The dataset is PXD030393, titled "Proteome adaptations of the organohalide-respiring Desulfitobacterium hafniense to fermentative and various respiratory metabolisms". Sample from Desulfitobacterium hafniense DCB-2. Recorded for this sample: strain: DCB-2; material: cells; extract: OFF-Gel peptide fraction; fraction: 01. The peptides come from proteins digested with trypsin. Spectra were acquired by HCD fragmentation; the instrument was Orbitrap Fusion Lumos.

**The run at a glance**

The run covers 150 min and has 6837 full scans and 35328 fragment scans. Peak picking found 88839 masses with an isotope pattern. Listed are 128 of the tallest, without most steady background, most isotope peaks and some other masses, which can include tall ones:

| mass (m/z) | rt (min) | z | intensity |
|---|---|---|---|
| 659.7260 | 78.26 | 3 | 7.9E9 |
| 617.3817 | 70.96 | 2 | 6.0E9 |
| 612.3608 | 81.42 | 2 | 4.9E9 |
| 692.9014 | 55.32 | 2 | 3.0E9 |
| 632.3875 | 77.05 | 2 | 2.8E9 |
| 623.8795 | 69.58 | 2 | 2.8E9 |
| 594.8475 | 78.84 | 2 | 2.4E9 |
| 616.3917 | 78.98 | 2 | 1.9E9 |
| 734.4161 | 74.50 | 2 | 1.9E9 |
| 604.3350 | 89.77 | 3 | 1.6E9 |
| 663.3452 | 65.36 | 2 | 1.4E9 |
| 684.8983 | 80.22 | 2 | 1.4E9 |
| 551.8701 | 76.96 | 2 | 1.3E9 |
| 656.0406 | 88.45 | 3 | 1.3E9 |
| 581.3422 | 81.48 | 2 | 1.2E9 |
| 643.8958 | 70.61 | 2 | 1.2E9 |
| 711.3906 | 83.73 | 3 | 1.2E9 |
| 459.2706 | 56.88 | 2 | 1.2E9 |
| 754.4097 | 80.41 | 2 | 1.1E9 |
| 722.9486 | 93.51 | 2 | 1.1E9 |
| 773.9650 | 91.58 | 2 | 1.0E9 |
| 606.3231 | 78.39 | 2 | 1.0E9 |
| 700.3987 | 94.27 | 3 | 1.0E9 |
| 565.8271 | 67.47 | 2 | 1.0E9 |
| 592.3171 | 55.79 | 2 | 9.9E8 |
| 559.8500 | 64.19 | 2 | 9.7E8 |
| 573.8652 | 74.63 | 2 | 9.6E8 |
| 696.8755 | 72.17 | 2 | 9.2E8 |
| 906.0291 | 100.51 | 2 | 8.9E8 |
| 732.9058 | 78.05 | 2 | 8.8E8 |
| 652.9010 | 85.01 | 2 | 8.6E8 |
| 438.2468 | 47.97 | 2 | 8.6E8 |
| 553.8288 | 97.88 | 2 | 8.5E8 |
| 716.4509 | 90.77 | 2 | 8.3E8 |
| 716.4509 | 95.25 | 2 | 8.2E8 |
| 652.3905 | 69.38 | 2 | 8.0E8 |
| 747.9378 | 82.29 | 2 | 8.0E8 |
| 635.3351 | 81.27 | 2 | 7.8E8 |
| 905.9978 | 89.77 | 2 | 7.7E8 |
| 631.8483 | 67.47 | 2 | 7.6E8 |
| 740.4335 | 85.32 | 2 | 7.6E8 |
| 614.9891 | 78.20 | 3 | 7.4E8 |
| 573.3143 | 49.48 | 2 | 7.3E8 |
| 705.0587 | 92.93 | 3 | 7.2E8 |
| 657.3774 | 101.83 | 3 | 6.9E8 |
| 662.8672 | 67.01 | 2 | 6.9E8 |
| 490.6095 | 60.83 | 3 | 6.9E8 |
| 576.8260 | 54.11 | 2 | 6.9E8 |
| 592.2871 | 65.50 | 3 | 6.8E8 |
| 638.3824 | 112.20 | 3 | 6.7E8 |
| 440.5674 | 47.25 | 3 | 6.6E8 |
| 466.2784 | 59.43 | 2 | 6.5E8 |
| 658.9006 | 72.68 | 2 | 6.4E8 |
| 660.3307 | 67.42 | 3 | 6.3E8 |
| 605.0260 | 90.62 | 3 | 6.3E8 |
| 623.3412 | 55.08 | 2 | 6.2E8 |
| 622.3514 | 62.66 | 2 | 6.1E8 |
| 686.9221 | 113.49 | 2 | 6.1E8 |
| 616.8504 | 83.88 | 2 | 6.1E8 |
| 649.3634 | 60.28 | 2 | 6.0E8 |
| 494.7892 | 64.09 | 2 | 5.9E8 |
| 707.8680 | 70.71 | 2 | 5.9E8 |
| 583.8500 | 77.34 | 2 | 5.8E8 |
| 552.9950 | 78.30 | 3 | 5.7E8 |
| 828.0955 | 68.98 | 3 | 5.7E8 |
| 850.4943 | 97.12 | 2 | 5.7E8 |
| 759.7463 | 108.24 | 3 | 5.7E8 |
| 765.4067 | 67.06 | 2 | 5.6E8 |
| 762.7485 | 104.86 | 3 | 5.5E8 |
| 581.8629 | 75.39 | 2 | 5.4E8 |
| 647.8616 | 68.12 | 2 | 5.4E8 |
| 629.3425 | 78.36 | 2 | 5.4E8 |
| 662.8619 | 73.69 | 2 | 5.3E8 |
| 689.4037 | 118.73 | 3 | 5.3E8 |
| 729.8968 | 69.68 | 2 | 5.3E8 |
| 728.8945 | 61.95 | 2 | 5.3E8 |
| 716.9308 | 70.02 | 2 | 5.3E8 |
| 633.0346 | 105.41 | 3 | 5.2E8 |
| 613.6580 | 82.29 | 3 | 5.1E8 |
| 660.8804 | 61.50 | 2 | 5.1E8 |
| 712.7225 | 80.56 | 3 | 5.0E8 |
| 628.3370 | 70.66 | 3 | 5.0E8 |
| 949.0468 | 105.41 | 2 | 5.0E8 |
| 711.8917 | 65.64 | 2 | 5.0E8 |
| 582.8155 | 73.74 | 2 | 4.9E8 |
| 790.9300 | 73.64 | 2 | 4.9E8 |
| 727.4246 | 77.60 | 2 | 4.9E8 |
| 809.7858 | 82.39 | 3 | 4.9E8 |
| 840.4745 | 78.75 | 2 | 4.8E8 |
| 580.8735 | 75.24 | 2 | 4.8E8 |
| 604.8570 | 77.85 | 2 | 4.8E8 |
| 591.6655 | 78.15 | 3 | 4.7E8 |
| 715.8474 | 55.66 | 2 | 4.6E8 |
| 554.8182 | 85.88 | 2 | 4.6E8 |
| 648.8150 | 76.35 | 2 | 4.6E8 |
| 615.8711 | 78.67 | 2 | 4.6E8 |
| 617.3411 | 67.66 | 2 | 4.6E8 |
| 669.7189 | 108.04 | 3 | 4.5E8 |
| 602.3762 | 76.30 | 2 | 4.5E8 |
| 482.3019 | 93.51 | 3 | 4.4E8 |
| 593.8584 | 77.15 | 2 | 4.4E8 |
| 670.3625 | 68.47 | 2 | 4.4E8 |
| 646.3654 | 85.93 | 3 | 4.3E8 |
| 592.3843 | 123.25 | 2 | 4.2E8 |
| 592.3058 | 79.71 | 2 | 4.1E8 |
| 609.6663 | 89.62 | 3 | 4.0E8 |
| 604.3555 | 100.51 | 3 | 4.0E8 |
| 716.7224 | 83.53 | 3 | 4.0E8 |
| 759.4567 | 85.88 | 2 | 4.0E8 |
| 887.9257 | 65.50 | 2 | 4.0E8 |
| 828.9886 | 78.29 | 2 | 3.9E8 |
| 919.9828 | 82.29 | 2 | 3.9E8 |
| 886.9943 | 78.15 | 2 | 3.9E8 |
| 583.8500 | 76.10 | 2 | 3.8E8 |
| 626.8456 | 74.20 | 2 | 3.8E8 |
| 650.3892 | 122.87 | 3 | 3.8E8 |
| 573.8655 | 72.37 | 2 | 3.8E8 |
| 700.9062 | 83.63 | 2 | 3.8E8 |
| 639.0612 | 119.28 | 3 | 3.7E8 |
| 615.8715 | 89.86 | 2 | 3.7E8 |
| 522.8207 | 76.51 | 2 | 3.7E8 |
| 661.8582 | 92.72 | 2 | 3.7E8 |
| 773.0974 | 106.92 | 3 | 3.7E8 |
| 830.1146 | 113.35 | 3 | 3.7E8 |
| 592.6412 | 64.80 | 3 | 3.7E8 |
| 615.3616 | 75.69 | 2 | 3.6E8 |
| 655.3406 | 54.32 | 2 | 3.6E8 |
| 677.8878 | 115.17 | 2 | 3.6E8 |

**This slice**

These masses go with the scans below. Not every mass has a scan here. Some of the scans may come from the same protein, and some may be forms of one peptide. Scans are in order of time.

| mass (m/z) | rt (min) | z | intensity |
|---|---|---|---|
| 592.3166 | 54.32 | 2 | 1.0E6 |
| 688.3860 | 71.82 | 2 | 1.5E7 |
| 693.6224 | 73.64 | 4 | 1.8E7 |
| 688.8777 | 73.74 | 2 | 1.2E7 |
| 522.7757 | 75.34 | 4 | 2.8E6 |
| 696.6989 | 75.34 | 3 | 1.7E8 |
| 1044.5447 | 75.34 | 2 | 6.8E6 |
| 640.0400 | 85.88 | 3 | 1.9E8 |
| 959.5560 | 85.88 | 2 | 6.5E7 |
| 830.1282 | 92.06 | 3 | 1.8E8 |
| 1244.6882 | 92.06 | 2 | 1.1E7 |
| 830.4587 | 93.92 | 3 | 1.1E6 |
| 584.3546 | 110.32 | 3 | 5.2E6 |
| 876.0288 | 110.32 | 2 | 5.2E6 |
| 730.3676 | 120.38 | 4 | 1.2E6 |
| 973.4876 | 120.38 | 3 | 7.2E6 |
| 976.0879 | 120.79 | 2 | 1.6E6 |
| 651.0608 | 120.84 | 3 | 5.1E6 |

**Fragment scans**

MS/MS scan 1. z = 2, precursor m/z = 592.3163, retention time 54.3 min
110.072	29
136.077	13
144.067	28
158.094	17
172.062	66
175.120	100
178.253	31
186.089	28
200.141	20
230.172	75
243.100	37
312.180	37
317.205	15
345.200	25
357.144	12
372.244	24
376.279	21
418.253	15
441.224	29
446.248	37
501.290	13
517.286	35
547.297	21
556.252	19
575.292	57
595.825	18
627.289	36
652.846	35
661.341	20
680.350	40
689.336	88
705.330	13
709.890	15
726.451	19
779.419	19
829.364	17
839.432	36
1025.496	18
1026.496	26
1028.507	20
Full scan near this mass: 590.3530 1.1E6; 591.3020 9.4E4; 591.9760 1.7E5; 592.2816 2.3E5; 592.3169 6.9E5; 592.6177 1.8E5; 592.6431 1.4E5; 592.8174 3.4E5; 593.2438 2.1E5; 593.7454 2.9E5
Fragment annotation: {"imm Y": 136.077, "y1-17": 158.094, "y1": 175.120, "cleaved tag": 230.172, "a1": 317.205, "b1": 345.200, "b3": 517.286, "b4": 680.350, "b5": 779.419, "y7": 839.432}
Proposed peptides: {"(+229.16)-DATYVTER": "98%"}

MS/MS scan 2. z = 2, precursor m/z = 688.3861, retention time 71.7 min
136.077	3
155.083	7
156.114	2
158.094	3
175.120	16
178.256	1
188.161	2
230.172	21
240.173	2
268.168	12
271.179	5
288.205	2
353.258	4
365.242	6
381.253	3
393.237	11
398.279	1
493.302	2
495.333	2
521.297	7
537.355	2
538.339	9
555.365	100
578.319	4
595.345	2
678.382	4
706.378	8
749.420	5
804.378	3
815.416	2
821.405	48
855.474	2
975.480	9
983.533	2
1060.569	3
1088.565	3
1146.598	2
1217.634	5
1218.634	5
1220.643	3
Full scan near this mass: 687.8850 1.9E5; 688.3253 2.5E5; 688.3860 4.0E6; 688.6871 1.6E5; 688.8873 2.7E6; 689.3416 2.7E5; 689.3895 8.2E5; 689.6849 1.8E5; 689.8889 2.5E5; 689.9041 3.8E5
Fragment annotation: {"imm Y": 136.077, "PG internal": 155.083, "y1-17": 158.094, "y1": 175.120, "cleaved tag": 230.172, "PGL internal": 268.168, "y2-17": 271.179, "y2": 288.205, "a1": 365.242, "PGLL internal": 381.253, "b1": 393.237, "a2": 493.302, "b2": 521.297, "y5-17": 538.339, "y5": 555.365, "b3": 578.319, "a4": 678.382, "b4": 706.378, "b5-17": 804.378, "b5": 821.405, "y8": 855.474, "b7": 975.480, "y9": 983.533, "a8": 1060.569, "b8": 1088.565}
Proposed peptides: {"(+229.16)-YQGQDPGLLR": "99%"}

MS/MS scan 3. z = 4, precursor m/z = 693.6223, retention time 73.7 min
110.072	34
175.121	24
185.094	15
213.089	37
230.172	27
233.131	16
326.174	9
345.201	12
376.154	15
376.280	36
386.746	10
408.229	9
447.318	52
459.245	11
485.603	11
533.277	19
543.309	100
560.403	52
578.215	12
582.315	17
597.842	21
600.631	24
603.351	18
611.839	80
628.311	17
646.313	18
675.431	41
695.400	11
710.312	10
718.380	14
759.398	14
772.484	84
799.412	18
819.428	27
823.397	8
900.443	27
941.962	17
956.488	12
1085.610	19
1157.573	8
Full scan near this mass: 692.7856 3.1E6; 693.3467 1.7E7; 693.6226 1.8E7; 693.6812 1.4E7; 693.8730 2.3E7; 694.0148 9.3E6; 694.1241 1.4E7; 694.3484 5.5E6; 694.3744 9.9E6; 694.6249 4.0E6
Fragment annotation: {"imm H": 110.072, "PD-28 internal": 185.094, "PD internal": 213.089, "cleaved tag": 230.172, "PDL internal": 326.174, "b1": 345.201, "PYD internal": 376.154, "y1": 376.280, "y5(2+)": 386.746, "b7(3+)": 408.229, "y2": 447.318, "b2": 459.245, "b10(3+)": 533.277, "b6(2+)": 543.309, "y3": 560.403, "PYDSD internal": 578.215, "b12(3+)": 600.631, "b7(2+)": 611.839, "y4": 675.431, "y5": 772.484, "b10(2+)": 799.412, "b12(2+)": 900.443, "b13-18(2+)": 941.962, "b6": 1085.610}
Proposed peptides: {"(+229.16)-DNPK(+229.16)GDHPYDSDTVPDLAK(+229.16)": "99%"}

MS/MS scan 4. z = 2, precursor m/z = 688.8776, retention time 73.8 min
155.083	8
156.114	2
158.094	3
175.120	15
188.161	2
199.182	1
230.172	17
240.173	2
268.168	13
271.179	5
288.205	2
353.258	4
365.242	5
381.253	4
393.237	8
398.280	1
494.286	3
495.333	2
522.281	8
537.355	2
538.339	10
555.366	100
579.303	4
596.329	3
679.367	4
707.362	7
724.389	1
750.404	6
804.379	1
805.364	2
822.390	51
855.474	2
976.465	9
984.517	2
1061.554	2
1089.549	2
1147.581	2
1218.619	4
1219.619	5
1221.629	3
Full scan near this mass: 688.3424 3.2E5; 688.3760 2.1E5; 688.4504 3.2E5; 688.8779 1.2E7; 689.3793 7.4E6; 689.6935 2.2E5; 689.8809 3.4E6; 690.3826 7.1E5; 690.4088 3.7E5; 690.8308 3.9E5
Relative to scan 2, this peptide measures about 0.98 Da heavier. The peaks in common include scan 2's b1, y1, y2, y5 and y8. Shifted by that mass: scan 2's b2 to 522.281, b3 to 579.303, b4 to 707.362, b5 to 822.390, b7 to 976.465.
Fragment annotation: {"PG internal": 155.083, "y1-17": 158.094, "y1": 175.120, "cleaved tag": 230.172, "PGL internal": 268.168, "y2-17": 271.179, "y2": 288.205, "a1": 365.242, "PGLL internal": 381.253, "b1": 393.237, "a2": 494.286, "b2": 522.281, "y5-17": 538.339, "y5": 555.366, "b3": 579.303, "a4": 679.367, "b4": 707.362, "b5-18": 804.379, "b5-17": 805.364, "b5": 822.390, "y8": 855.474, "b7": 976.465, "y9": 984.517, "a8": 1061.554, "b8": 1089.549}
Proposed peptides: {"(+229.16)-YQ(+0.98)GQDPGLLR": "99%"}

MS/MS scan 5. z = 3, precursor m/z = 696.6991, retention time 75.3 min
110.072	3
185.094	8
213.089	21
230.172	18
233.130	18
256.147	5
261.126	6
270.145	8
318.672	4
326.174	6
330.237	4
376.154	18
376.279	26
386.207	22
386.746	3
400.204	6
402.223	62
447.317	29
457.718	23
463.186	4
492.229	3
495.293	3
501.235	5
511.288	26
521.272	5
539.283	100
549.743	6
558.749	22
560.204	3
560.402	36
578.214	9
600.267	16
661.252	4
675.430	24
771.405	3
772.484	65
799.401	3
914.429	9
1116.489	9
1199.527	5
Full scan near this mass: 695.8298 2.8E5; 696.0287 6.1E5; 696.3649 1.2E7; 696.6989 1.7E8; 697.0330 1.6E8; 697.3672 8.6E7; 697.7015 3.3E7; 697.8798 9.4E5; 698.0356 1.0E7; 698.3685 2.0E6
Relative to scan 3, the neutral mass is about 683.38 Da lighter. The peaks in common include scan 3's y1, y2, y3, y4, y5 and y5(2+). Moved by the same mass, divided by the ion's charge: scan 3's b6 to 402.223 (b2 here), b7(2+) to 270.145 (b3(2+) here), b10(2+) to 457.718 (b6(2+) here), b12(2+) to 558.749 (b8(2+) here).
Fragment annotation: {"imm H": 110.072, "PD-28 internal": 185.094, "PD internal": 213.089, "cleaved tag": 230.172, "PY-28 internal": 233.130, "PY internal": 261.126, "b3(2+)": 270.145, "b4(2+)": 318.672, "PDL internal": 326.174, "PYD internal": 376.154, "y1": 376.279, "y5(2+)": 386.746, "b5(2+)": 400.204, "b2": 402.223, "y2": 447.317, "b6(2+)": 457.718, "PYDS internal": 463.186, "b7-18(2+)": 492.229, "b7(2+)": 501.235, "a3": 511.288, "b3-18": 521.272, "b3": 539.283, "b8-18(2+)": 549.743, "b8(2+)": 558.749, "y3": 560.402, "PYDSD internal": 578.214, "b9-18(2+)": 600.267, "y4": 675.430, "a5": 771.405, "y5": 772.484, "b5": 799.401, "b6": 914.429, "b8": 1116.489, "b9-18": 1199.527}
Proposed peptides: {"(+229.16)-GDHPYDSDTVPDLAK(+229.16)": "99%"}

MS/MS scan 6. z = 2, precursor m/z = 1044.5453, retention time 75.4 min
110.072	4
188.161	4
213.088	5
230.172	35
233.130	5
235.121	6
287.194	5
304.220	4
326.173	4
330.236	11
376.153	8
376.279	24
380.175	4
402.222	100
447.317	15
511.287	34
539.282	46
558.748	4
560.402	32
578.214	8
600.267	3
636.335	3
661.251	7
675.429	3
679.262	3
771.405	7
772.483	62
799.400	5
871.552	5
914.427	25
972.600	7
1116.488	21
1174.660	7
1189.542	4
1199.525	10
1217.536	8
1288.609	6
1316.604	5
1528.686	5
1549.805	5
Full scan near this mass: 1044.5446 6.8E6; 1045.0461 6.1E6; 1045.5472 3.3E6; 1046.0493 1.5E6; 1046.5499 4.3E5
Same neutral mass as scan 5, in a different charge state and at about the same time. Shared peaks include scan 5's b6, b8, b8(2+), y1, y2, y3, y4 and y5.
Fragment annotation: {"imm H": 110.072, "PD internal": 213.088, "cleaved tag": 230.172, "HP internal": 235.121, "b1": 287.194, "PDL internal": 326.173, "PYD internal": 376.153, "y1": 376.279, "b2": 402.222, "y2": 447.317, "a3": 511.287, "b3": 539.282, "b8(2+)": 558.748, "y3": 560.402, "PYDSD internal": 578.214, "b9-18(2+)": 600.267, "b4": 636.335, "y4": 675.429, "PYDSDT internal": 679.262, "a5": 771.405, "y5": 772.483, "b5": 799.400, "y6": 871.552, "b6": 914.427, "y7": 972.600, "b8": 1116.488, "y9": 1174.660, "a9": 1189.542, "b9-18": 1199.525, "b9": 1217.536, "a10": 1288.609, "b10": 1316.604, "b12": 1528.686, "y12": 1549.805}
Proposed peptides: {"(+229.16)-GDHPYDSDTVPDLAK(+229.16)": "99%"}

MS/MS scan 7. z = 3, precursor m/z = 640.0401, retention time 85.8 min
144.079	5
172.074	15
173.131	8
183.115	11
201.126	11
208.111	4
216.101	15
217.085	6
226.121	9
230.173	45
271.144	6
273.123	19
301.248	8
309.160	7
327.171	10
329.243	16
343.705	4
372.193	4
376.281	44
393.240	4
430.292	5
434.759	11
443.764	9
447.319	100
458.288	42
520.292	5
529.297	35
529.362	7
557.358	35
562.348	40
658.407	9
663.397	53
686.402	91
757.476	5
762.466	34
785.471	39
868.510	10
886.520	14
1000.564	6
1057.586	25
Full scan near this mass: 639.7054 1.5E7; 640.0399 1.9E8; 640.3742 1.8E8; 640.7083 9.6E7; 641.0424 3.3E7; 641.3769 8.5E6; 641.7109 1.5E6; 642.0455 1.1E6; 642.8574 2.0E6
Fragment annotation: {"NG-28 internal": 144.079, "NG internal": 172.074, "VT-28 internal": 173.131, "VT-18 internal": 183.115, "VT internal": 201.126, "TN internal": 216.101, "TD internal": 217.085, "cleaved tag": 230.173, "NGV internal": 271.144, "TNG internal": 273.123, "a1": 301.248, "b1": 329.243, "VTNG internal": 372.193, "y1": 376.281, "a2": 430.292, "y2": 447.319, "b2": 458.288, "a3": 529.362, "b3": 557.358, "y3": 562.348, "a4": 658.407, "y4": 663.397, "b4": 686.402, "a5": 757.476, "y5": 762.466, "b5": 785.471, "b6-18": 868.510, "b6": 886.520, "b7": 1000.564, "b8": 1057.586}
Proposed peptides: {"(+229.16)-VEVEVTNGVVTDAK(+229.16)": "99%"}

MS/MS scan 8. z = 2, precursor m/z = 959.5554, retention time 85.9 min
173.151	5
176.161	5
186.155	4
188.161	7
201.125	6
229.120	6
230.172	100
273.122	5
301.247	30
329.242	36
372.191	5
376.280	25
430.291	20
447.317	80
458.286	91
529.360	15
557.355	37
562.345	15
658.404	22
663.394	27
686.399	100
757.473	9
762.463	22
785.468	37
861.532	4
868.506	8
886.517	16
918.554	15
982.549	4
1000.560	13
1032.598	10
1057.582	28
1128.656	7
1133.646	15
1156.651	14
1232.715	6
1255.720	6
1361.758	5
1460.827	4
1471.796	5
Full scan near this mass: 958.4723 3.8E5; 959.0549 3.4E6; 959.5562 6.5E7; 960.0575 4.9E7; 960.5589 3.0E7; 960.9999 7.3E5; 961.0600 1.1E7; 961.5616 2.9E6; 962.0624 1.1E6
The same neutral mass as scan 7, at another charge and at about the same time. Recurring here: scan 7's b6, b7, b8, y1, y2, y3, y4 and y5.
Fragment annotation: {"VT internal": 201.125, "EV internal": 229.120, "cleaved tag": 230.172, "TNG internal": 273.122, "a1": 301.247, "b1": 329.242, "VTNG internal": 372.191, "y1": 376.280, "a2": 430.291, "y2": 447.317, "b2": 458.286, "a3": 529.360, "b3": 557.355, "y3": 562.345, "a4": 658.404, "y4": 663.394, "b4": 686.399, "a5": 757.473, "y5": 762.463, "b5": 785.468, "y6": 861.532, "b6-18": 868.506, "b6": 886.517, "y7": 918.554, "b7-18": 982.549, "b7": 1000.560, "y8": 1032.598, "b8": 1057.582, "a9": 1128.656, "y9": 1133.646, "b9": 1156.651, "y10": 1232.715, "b10": 1255.720, "y11": 1361.758, "y12": 1460.827, "b12": 1471.796}
Proposed peptides: {"(+229.16)-VEVEVTNGVVTDAK(+229.16)": "99%"}

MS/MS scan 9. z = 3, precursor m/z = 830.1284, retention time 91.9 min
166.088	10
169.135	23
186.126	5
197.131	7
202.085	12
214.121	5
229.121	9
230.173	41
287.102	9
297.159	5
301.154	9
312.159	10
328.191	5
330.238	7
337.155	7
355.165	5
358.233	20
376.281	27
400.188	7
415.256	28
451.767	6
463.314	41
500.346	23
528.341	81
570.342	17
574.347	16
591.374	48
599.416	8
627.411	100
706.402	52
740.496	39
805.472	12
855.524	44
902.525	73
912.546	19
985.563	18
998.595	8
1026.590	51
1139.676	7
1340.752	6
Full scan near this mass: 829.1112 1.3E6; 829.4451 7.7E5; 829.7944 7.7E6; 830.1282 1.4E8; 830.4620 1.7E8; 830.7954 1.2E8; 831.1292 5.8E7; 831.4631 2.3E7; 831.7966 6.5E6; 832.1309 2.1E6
Fragment annotation: {"PV-28 internal": 169.135, "NV-28 internal": 186.126, "PV internal": 197.131, "SN internal": 202.085, "NV internal": 214.121, "LD internal": 229.121, "cleaved tag": 230.173, "DGN internal": 287.102, "SNV internal": 301.154, "PVD internal": 312.159, "VLD internal": 328.191, "a1": 330.238, "b1": 358.233, "y1": 376.281, "LDGN internal": 400.188, "b2": 415.256, "y6(2+)": 451.767, "y2": 463.314, "a3": 500.346, "b3": 528.341, "y3-17": 574.347, "y3": 591.374, "a4": 599.416, "b4": 627.411, "y4": 706.402, "b5": 740.496, "y5": 805.472, "b6": 855.524, "y6": 902.525, "b7": 912.546, "y7-64": 985.563, "a8": 998.595, "b8": 1026.590, "b9": 1139.676, "b11": 1340.752}
Proposed peptides: {"(+229.16)-QGIVLDGNLSNVM(+15.99)PVDQSK(+229.16)": "99%"}

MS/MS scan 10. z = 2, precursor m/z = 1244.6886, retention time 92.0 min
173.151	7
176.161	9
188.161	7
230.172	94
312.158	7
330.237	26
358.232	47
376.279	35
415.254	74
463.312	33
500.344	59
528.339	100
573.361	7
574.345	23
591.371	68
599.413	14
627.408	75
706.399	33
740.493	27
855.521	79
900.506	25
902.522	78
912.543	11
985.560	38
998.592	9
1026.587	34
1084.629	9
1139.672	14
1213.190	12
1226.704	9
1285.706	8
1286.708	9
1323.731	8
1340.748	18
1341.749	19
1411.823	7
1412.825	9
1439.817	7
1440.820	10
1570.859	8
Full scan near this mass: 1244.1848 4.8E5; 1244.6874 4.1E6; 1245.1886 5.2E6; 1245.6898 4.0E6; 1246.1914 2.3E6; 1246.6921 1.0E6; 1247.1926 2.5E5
Same neutral mass as scan 9, at another charge and at about the same time. Recurring here: that scan's b8, b9, b11, y1, y2, y3, y4 and y6.
Fragment annotation: {"cleaved tag": 230.172, "PVD internal": 312.158, "a1": 330.237, "b1": 358.232, "y1": 376.279, "b2": 415.254, "y2": 463.312, "a3": 500.344, "b3": 528.339, "y3-18": 573.361, "y3-17": 574.345, "y3": 591.371, "a4": 599.413, "b4": 627.408, "y4": 706.399, "b5": 740.493, "b6": 855.521, "y6": 902.522, "b7": 912.543, "y7-64": 985.560, "a8": 998.592, "b8": 1026.587, "y8-64": 1084.629, "b9": 1139.672, "b10": 1226.704, "y10-64": 1285.706, "y10-64 13C": 1286.708, "b11-17": 1323.731, "b11": 1340.748, "b11 13C": 1341.749, "a12": 1411.823, "a12 13C": 1412.825, "b12": 1439.817, "b12 13C": 1440.820}
Proposed peptides: {"(+229.16)-QGIVLDGNLSNVM(+15.99)PVDQSK(+229.16)": "99%"}

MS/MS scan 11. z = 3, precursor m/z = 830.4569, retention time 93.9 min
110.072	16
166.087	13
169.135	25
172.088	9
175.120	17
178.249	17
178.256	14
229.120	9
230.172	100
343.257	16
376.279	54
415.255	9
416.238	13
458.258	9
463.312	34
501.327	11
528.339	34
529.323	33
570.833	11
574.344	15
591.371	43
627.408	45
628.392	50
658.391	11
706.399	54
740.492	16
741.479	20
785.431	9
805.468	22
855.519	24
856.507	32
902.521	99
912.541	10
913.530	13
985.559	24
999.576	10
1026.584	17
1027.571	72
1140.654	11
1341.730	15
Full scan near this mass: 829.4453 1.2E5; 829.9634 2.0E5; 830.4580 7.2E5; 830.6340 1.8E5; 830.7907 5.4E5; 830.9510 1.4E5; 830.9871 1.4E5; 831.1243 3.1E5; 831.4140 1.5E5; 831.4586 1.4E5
Relative to scan 9, the neutral mass is about 0.99 Da heavier. The peaks in common include that scan's y1, y2, y3, y4, y5 and y6. Moved by the same mass: scan 9's b2 to 416.238, b3 to 529.323, b4 to 628.392, b5 to 741.479, b6 to 856.507.
Fragment annotation: {"LD internal": 229.120, "cleaved tag": 230.172, "y1": 376.279, "b2": 416.238, "y2": 463.312, "a3": 501.327, "b3": 529.323, "y3-17": 574.344, "y3": 591.371, "b4": 628.392, "y4": 706.399, "b5": 741.479, "y5": 805.468, "b6": 856.507, "y6": 902.521, "b7": 913.530, "y7-64": 985.559, "a8": 999.576, "b8": 1027.571, "b9": 1140.654, "b11": 1341.730}
Proposed peptides: {"(+229.16)-Q(+0.98)GIVLDGNLSNVM(+15.99)PVDQSK(+229.16)": "60%", "(+229.16)-QGIVLDGN(+0.98)LSNVM(+15.99)PVDQSK(+229.16)": "30%"}
Same sequence; the site is what is uncertain.

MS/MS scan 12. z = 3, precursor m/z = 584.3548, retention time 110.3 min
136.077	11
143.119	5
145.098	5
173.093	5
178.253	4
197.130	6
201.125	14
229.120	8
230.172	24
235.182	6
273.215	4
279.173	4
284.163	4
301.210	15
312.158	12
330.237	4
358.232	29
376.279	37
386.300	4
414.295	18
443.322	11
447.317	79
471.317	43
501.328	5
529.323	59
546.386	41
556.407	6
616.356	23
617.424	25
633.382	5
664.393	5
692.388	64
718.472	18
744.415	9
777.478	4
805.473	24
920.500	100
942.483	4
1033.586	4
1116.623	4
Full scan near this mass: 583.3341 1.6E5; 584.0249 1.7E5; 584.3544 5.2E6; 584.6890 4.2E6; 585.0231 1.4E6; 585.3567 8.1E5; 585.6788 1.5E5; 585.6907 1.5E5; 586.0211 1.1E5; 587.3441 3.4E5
Fragment annotation: {"imm Y": 136.077, "TA-28 internal": 145.098, "TA internal": 173.093, "LD-28 internal": 201.125, "LD internal": 229.120, "cleaved tag": 230.172, "a1": 273.215, "b1": 301.210, "y1": 376.279, "a2": 386.300, "b2": 414.295, "y2": 447.317, "a3": 501.328, "b3": 529.323, "y3": 546.386, "y4": 617.424, "a4": 664.393, "b4": 692.388, "y5": 718.472, "a5": 777.478, "b5": 805.473, "b6": 920.500, "b7": 1033.586, "b8-18": 1116.623}
Proposed peptides: {"(+229.16)-ALDYLDITAVAK(+229.16)": "99%"}

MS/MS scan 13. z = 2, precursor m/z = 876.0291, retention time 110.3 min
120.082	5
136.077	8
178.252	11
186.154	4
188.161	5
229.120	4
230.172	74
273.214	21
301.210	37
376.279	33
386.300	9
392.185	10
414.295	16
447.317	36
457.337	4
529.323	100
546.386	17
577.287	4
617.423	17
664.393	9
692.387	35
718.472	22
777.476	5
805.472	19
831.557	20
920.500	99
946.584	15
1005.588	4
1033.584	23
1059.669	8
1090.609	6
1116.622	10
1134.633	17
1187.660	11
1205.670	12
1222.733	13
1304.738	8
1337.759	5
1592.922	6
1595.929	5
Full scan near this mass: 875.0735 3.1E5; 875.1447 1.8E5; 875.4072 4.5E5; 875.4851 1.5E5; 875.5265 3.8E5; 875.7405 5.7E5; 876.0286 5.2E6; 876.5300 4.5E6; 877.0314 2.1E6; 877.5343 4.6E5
Same neutral mass as scan 12, in a different charge state and at about the same time. Recurring here: that scan's b5, b6, b7, y1, y2, y3, y4 and y5.
Fragment annotation: {"imm Y": 136.077, "LD internal": 229.120, "cleaved tag": 230.172, "a1": 273.214, "b1": 301.210, "y1": 376.279, "a2": 386.300, "LDY internal": 392.185, "b2": 414.295, "y2": 447.317, "b3": 529.323, "y3": 546.386, "y4": 617.423, "a4": 664.393, "b4": 692.387, "y5": 718.472, "a5": 777.476, "b5": 805.472, "y6": 831.557, "b6": 920.500, "y7": 946.584, "a7": 1005.588, "b7": 1033.584, "y8": 1059.669, "b8-18": 1116.622, "b8": 1134.633, "b9-18": 1187.660, "b9": 1205.670, "y9": 1222.733, "b10": 1304.738, "y10": 1337.759}
Proposed peptides: {"(+229.16)-ALDYLDITAVAK(+229.16)": "99%"}

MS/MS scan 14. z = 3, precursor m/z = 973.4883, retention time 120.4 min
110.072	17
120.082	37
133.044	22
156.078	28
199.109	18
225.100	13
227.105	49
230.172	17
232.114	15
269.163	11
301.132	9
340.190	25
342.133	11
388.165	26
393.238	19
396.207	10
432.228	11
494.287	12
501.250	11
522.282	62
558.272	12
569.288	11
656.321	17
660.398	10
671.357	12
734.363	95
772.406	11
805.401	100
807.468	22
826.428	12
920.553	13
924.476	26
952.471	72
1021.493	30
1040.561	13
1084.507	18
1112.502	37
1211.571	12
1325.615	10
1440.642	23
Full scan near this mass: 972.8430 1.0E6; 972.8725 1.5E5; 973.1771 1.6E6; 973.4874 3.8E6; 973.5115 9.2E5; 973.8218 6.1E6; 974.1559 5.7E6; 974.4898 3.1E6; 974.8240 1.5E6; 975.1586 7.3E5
Fragment annotation: {"imm H": 110.072, "imm F": 120.082, "imm C(cam)": 133.044, "y1": 156.078, "EP-28 internal": 199.109, "SH internal": 225.100, "EP internal": 227.105, "cleaved tag": 230.172, "y2": 269.163, "HY internal": 301.132, "PEL internal": 340.190, "EPD internal": 342.133, "SHY internal": 388.165, "b1": 393.238, "y3": 432.228, "a2": 494.287, "SHYL internal": 501.250, "b2": 522.282, "y4": 569.288, "y5": 656.321, "b4": 734.363, "b5": 805.401, "y7": 826.428, "a6": 924.476, "b6": 952.471, "y9": 1040.561, "a7": 1084.507, "b7": 1112.502, "b8": 1211.571, "b9": 1325.615, "b10": 1440.642}
Proposed peptides: {"(+229.16)-YEPDAFC(+57.02)VNDPELVTLAVSHYLH": "99%"}

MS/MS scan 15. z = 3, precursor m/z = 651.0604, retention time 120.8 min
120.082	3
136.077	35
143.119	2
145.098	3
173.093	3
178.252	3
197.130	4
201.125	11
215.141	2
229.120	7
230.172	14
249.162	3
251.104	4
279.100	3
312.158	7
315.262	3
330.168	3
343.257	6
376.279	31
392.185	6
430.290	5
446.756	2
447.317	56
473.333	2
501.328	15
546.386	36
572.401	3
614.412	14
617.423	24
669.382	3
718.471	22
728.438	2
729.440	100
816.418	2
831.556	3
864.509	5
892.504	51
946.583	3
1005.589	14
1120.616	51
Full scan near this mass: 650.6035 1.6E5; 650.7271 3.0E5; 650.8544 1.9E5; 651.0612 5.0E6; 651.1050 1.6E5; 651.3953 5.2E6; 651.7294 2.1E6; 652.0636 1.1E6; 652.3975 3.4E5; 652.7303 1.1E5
Compared with scan 13, this peptide measures about 200.12 Da heavier. Shared peaks include that scan's y1, y2, y3, y4, y5, y6 and y7. Shifted by that mass: that scan's b1 to 501.328 (b3 here), b2 to 614.412 (b4 here), b3 to 729.440 (b5 here), b4 to 892.504 (b6 here), b5 to 1005.589 (b7 here).
Fragment annotation: {"imm Y": 136.077, "TA-28 internal": 145.098, "TA internal": 173.093, "IT-18 internal": 197.130, "LD-28 internal": 201.125, "IT internal": 215.141, "LD internal": 229.120, "cleaved tag": 230.172, "DY-28 internal": 251.104, "DY internal": 279.100, "DIT-18 internal": 312.158, "a1": 315.262, "DIT internal": 330.168, "b1": 343.257, "y1": 376.279, "LDY internal": 392.185, "b2": 430.290, "y2": 447.317, "a3": 473.333, "b3": 501.328, "y3": 546.386, "b4": 614.412, "y4": 617.423, "y10(2+)": 669.382, "y5": 718.471, "b5": 729.440, "y6": 831.556, "a6": 864.509, "b6": 892.504, "y7": 946.583, "b7": 1005.589, "b8": 1120.616}
Proposed peptides: {"(+229.16)-LSALDYLDITAVAK(+229.16)": "99%"}

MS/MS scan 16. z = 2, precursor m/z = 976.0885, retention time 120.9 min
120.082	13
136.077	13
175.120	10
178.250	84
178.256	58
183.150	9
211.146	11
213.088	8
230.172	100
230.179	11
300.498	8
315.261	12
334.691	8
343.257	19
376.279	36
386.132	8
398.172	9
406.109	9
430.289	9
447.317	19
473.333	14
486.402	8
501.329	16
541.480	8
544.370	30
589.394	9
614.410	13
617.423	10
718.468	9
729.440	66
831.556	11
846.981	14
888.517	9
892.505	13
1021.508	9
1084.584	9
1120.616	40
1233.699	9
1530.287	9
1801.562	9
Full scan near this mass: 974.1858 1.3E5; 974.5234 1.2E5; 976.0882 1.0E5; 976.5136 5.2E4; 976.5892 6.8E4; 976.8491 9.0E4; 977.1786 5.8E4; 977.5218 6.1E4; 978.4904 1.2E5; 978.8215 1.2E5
Same neutral mass as scan 15, at another charge and at about the same time. Recurring here: that scan's b5, b6, b8, y1, y2, y4, y5 and y6.
Fragment annotation: {"imm Y": 136.077, "cleaved tag": 230.172, "a1": 315.261, "b1": 343.257, "y1": 376.279, "b2": 430.289, "y2": 447.317, "a3": 473.333, "b3": 501.329, "b4": 614.410, "y4": 617.423, "y5": 718.468, "b5": 729.440, "y6": 831.556, "b6": 892.505, "b8": 1120.616, "b9": 1233.699}
Proposed peptides: {"(+229.16)-LSALDYLDITAVAK(+229.16)": "99%"}

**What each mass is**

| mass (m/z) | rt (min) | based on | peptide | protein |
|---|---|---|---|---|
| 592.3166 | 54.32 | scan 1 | (+229.16)-DATYVTER | Hydrogen:quinone oxidoreductase (B8FWF6) |
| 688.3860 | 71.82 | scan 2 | (+229.16)-YQGQDPGLLR | Hydrogen:quinone oxidoreductase (B8FWF6) |
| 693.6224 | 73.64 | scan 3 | (+229.16)-DNPK(+229.16)GDHPYDSDTVPDLAK(+229.16) | Hydrogen:quinone oxidoreductase (B8FWF6) |
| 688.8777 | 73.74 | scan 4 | (+229.16)-YQ(+0.98)GQDPGLLR | Hydrogen:quinone oxidoreductase (B8FWF6) |
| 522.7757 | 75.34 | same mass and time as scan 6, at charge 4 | (+229.16)-GDHPYDSDTVPDLAK(+229.16) | Hydrogen:quinone oxidoreductase (B8FWF6) |
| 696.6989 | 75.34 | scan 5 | (+229.16)-GDHPYDSDTVPDLAK(+229.16) | Hydrogen:quinone oxidoreductase (B8FWF6) |
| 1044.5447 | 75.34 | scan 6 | (+229.16)-GDHPYDSDTVPDLAK(+229.16) | Hydrogen:quinone oxidoreductase (B8FWF6) |
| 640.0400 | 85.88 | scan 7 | (+229.16)-VEVEVTNGVVTDAK(+229.16) | Hydrogen:quinone oxidoreductase (B8FWF6) |
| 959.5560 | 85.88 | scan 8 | (+229.16)-VEVEVTNGVVTDAK(+229.16) | Hydrogen:quinone oxidoreductase (B8FWF6) |
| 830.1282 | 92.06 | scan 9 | (+229.16)-QGIVLDGNLSNVM(+15.99)PVDQSK(+229.16) | Hydrogen:quinone oxidoreductase (B8FWF6) |
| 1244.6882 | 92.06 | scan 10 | (+229.16)-QGIVLDGNLSNVM(+15.99)PVDQSK(+229.16) | Hydrogen:quinone oxidoreductase (B8FWF6) |
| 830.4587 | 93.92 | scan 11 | (+229.16)-Q(+0.98)GIVLDGNLSNVM(+15.99)PVDQSK(+229.16) (site uncertain) | Hydrogen:quinone oxidoreductase (B8FWF6) |
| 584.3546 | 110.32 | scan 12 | (+229.16)-ALDYLDITAVAK(+229.16) | Hydrogen:quinone oxidoreductase (B8FWF6) |
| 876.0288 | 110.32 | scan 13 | (+229.16)-ALDYLDITAVAK(+229.16) | Hydrogen:quinone oxidoreductase (B8FWF6) |
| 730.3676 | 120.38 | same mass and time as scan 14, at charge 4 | (+229.16)-YEPDAFC(+57.02)VNDPELVTLAVSHYLH | Hydrogen:quinone oxidoreductase (B8FWF6) |
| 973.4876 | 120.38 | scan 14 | (+229.16)-YEPDAFC(+57.02)VNDPELVTLAVSHYLH | Hydrogen:quinone oxidoreductase (B8FWF6) |
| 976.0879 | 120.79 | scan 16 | (+229.16)-LSALDYLDITAVAK(+229.16) | Hydrogen:quinone oxidoreductase (B8FWF6) |
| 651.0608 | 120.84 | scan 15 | (+229.16)-LSALDYLDITAVAK(+229.16) | Hydrogen:quinone oxidoreductase (B8FWF6) |

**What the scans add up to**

- Scans 1, 2, 3, 4, 5, 6, 7, 8, 9, 10, 11, 12, 13, 14, 15 and 16: 9 peptides of Hydrogen:quinone oxidoreductase (Dhaf_2742, B8FWF6). These scans cover residues 18-31, 51-58, 110-133, 154-176, 279-297 and 309-327 of its 518 residues.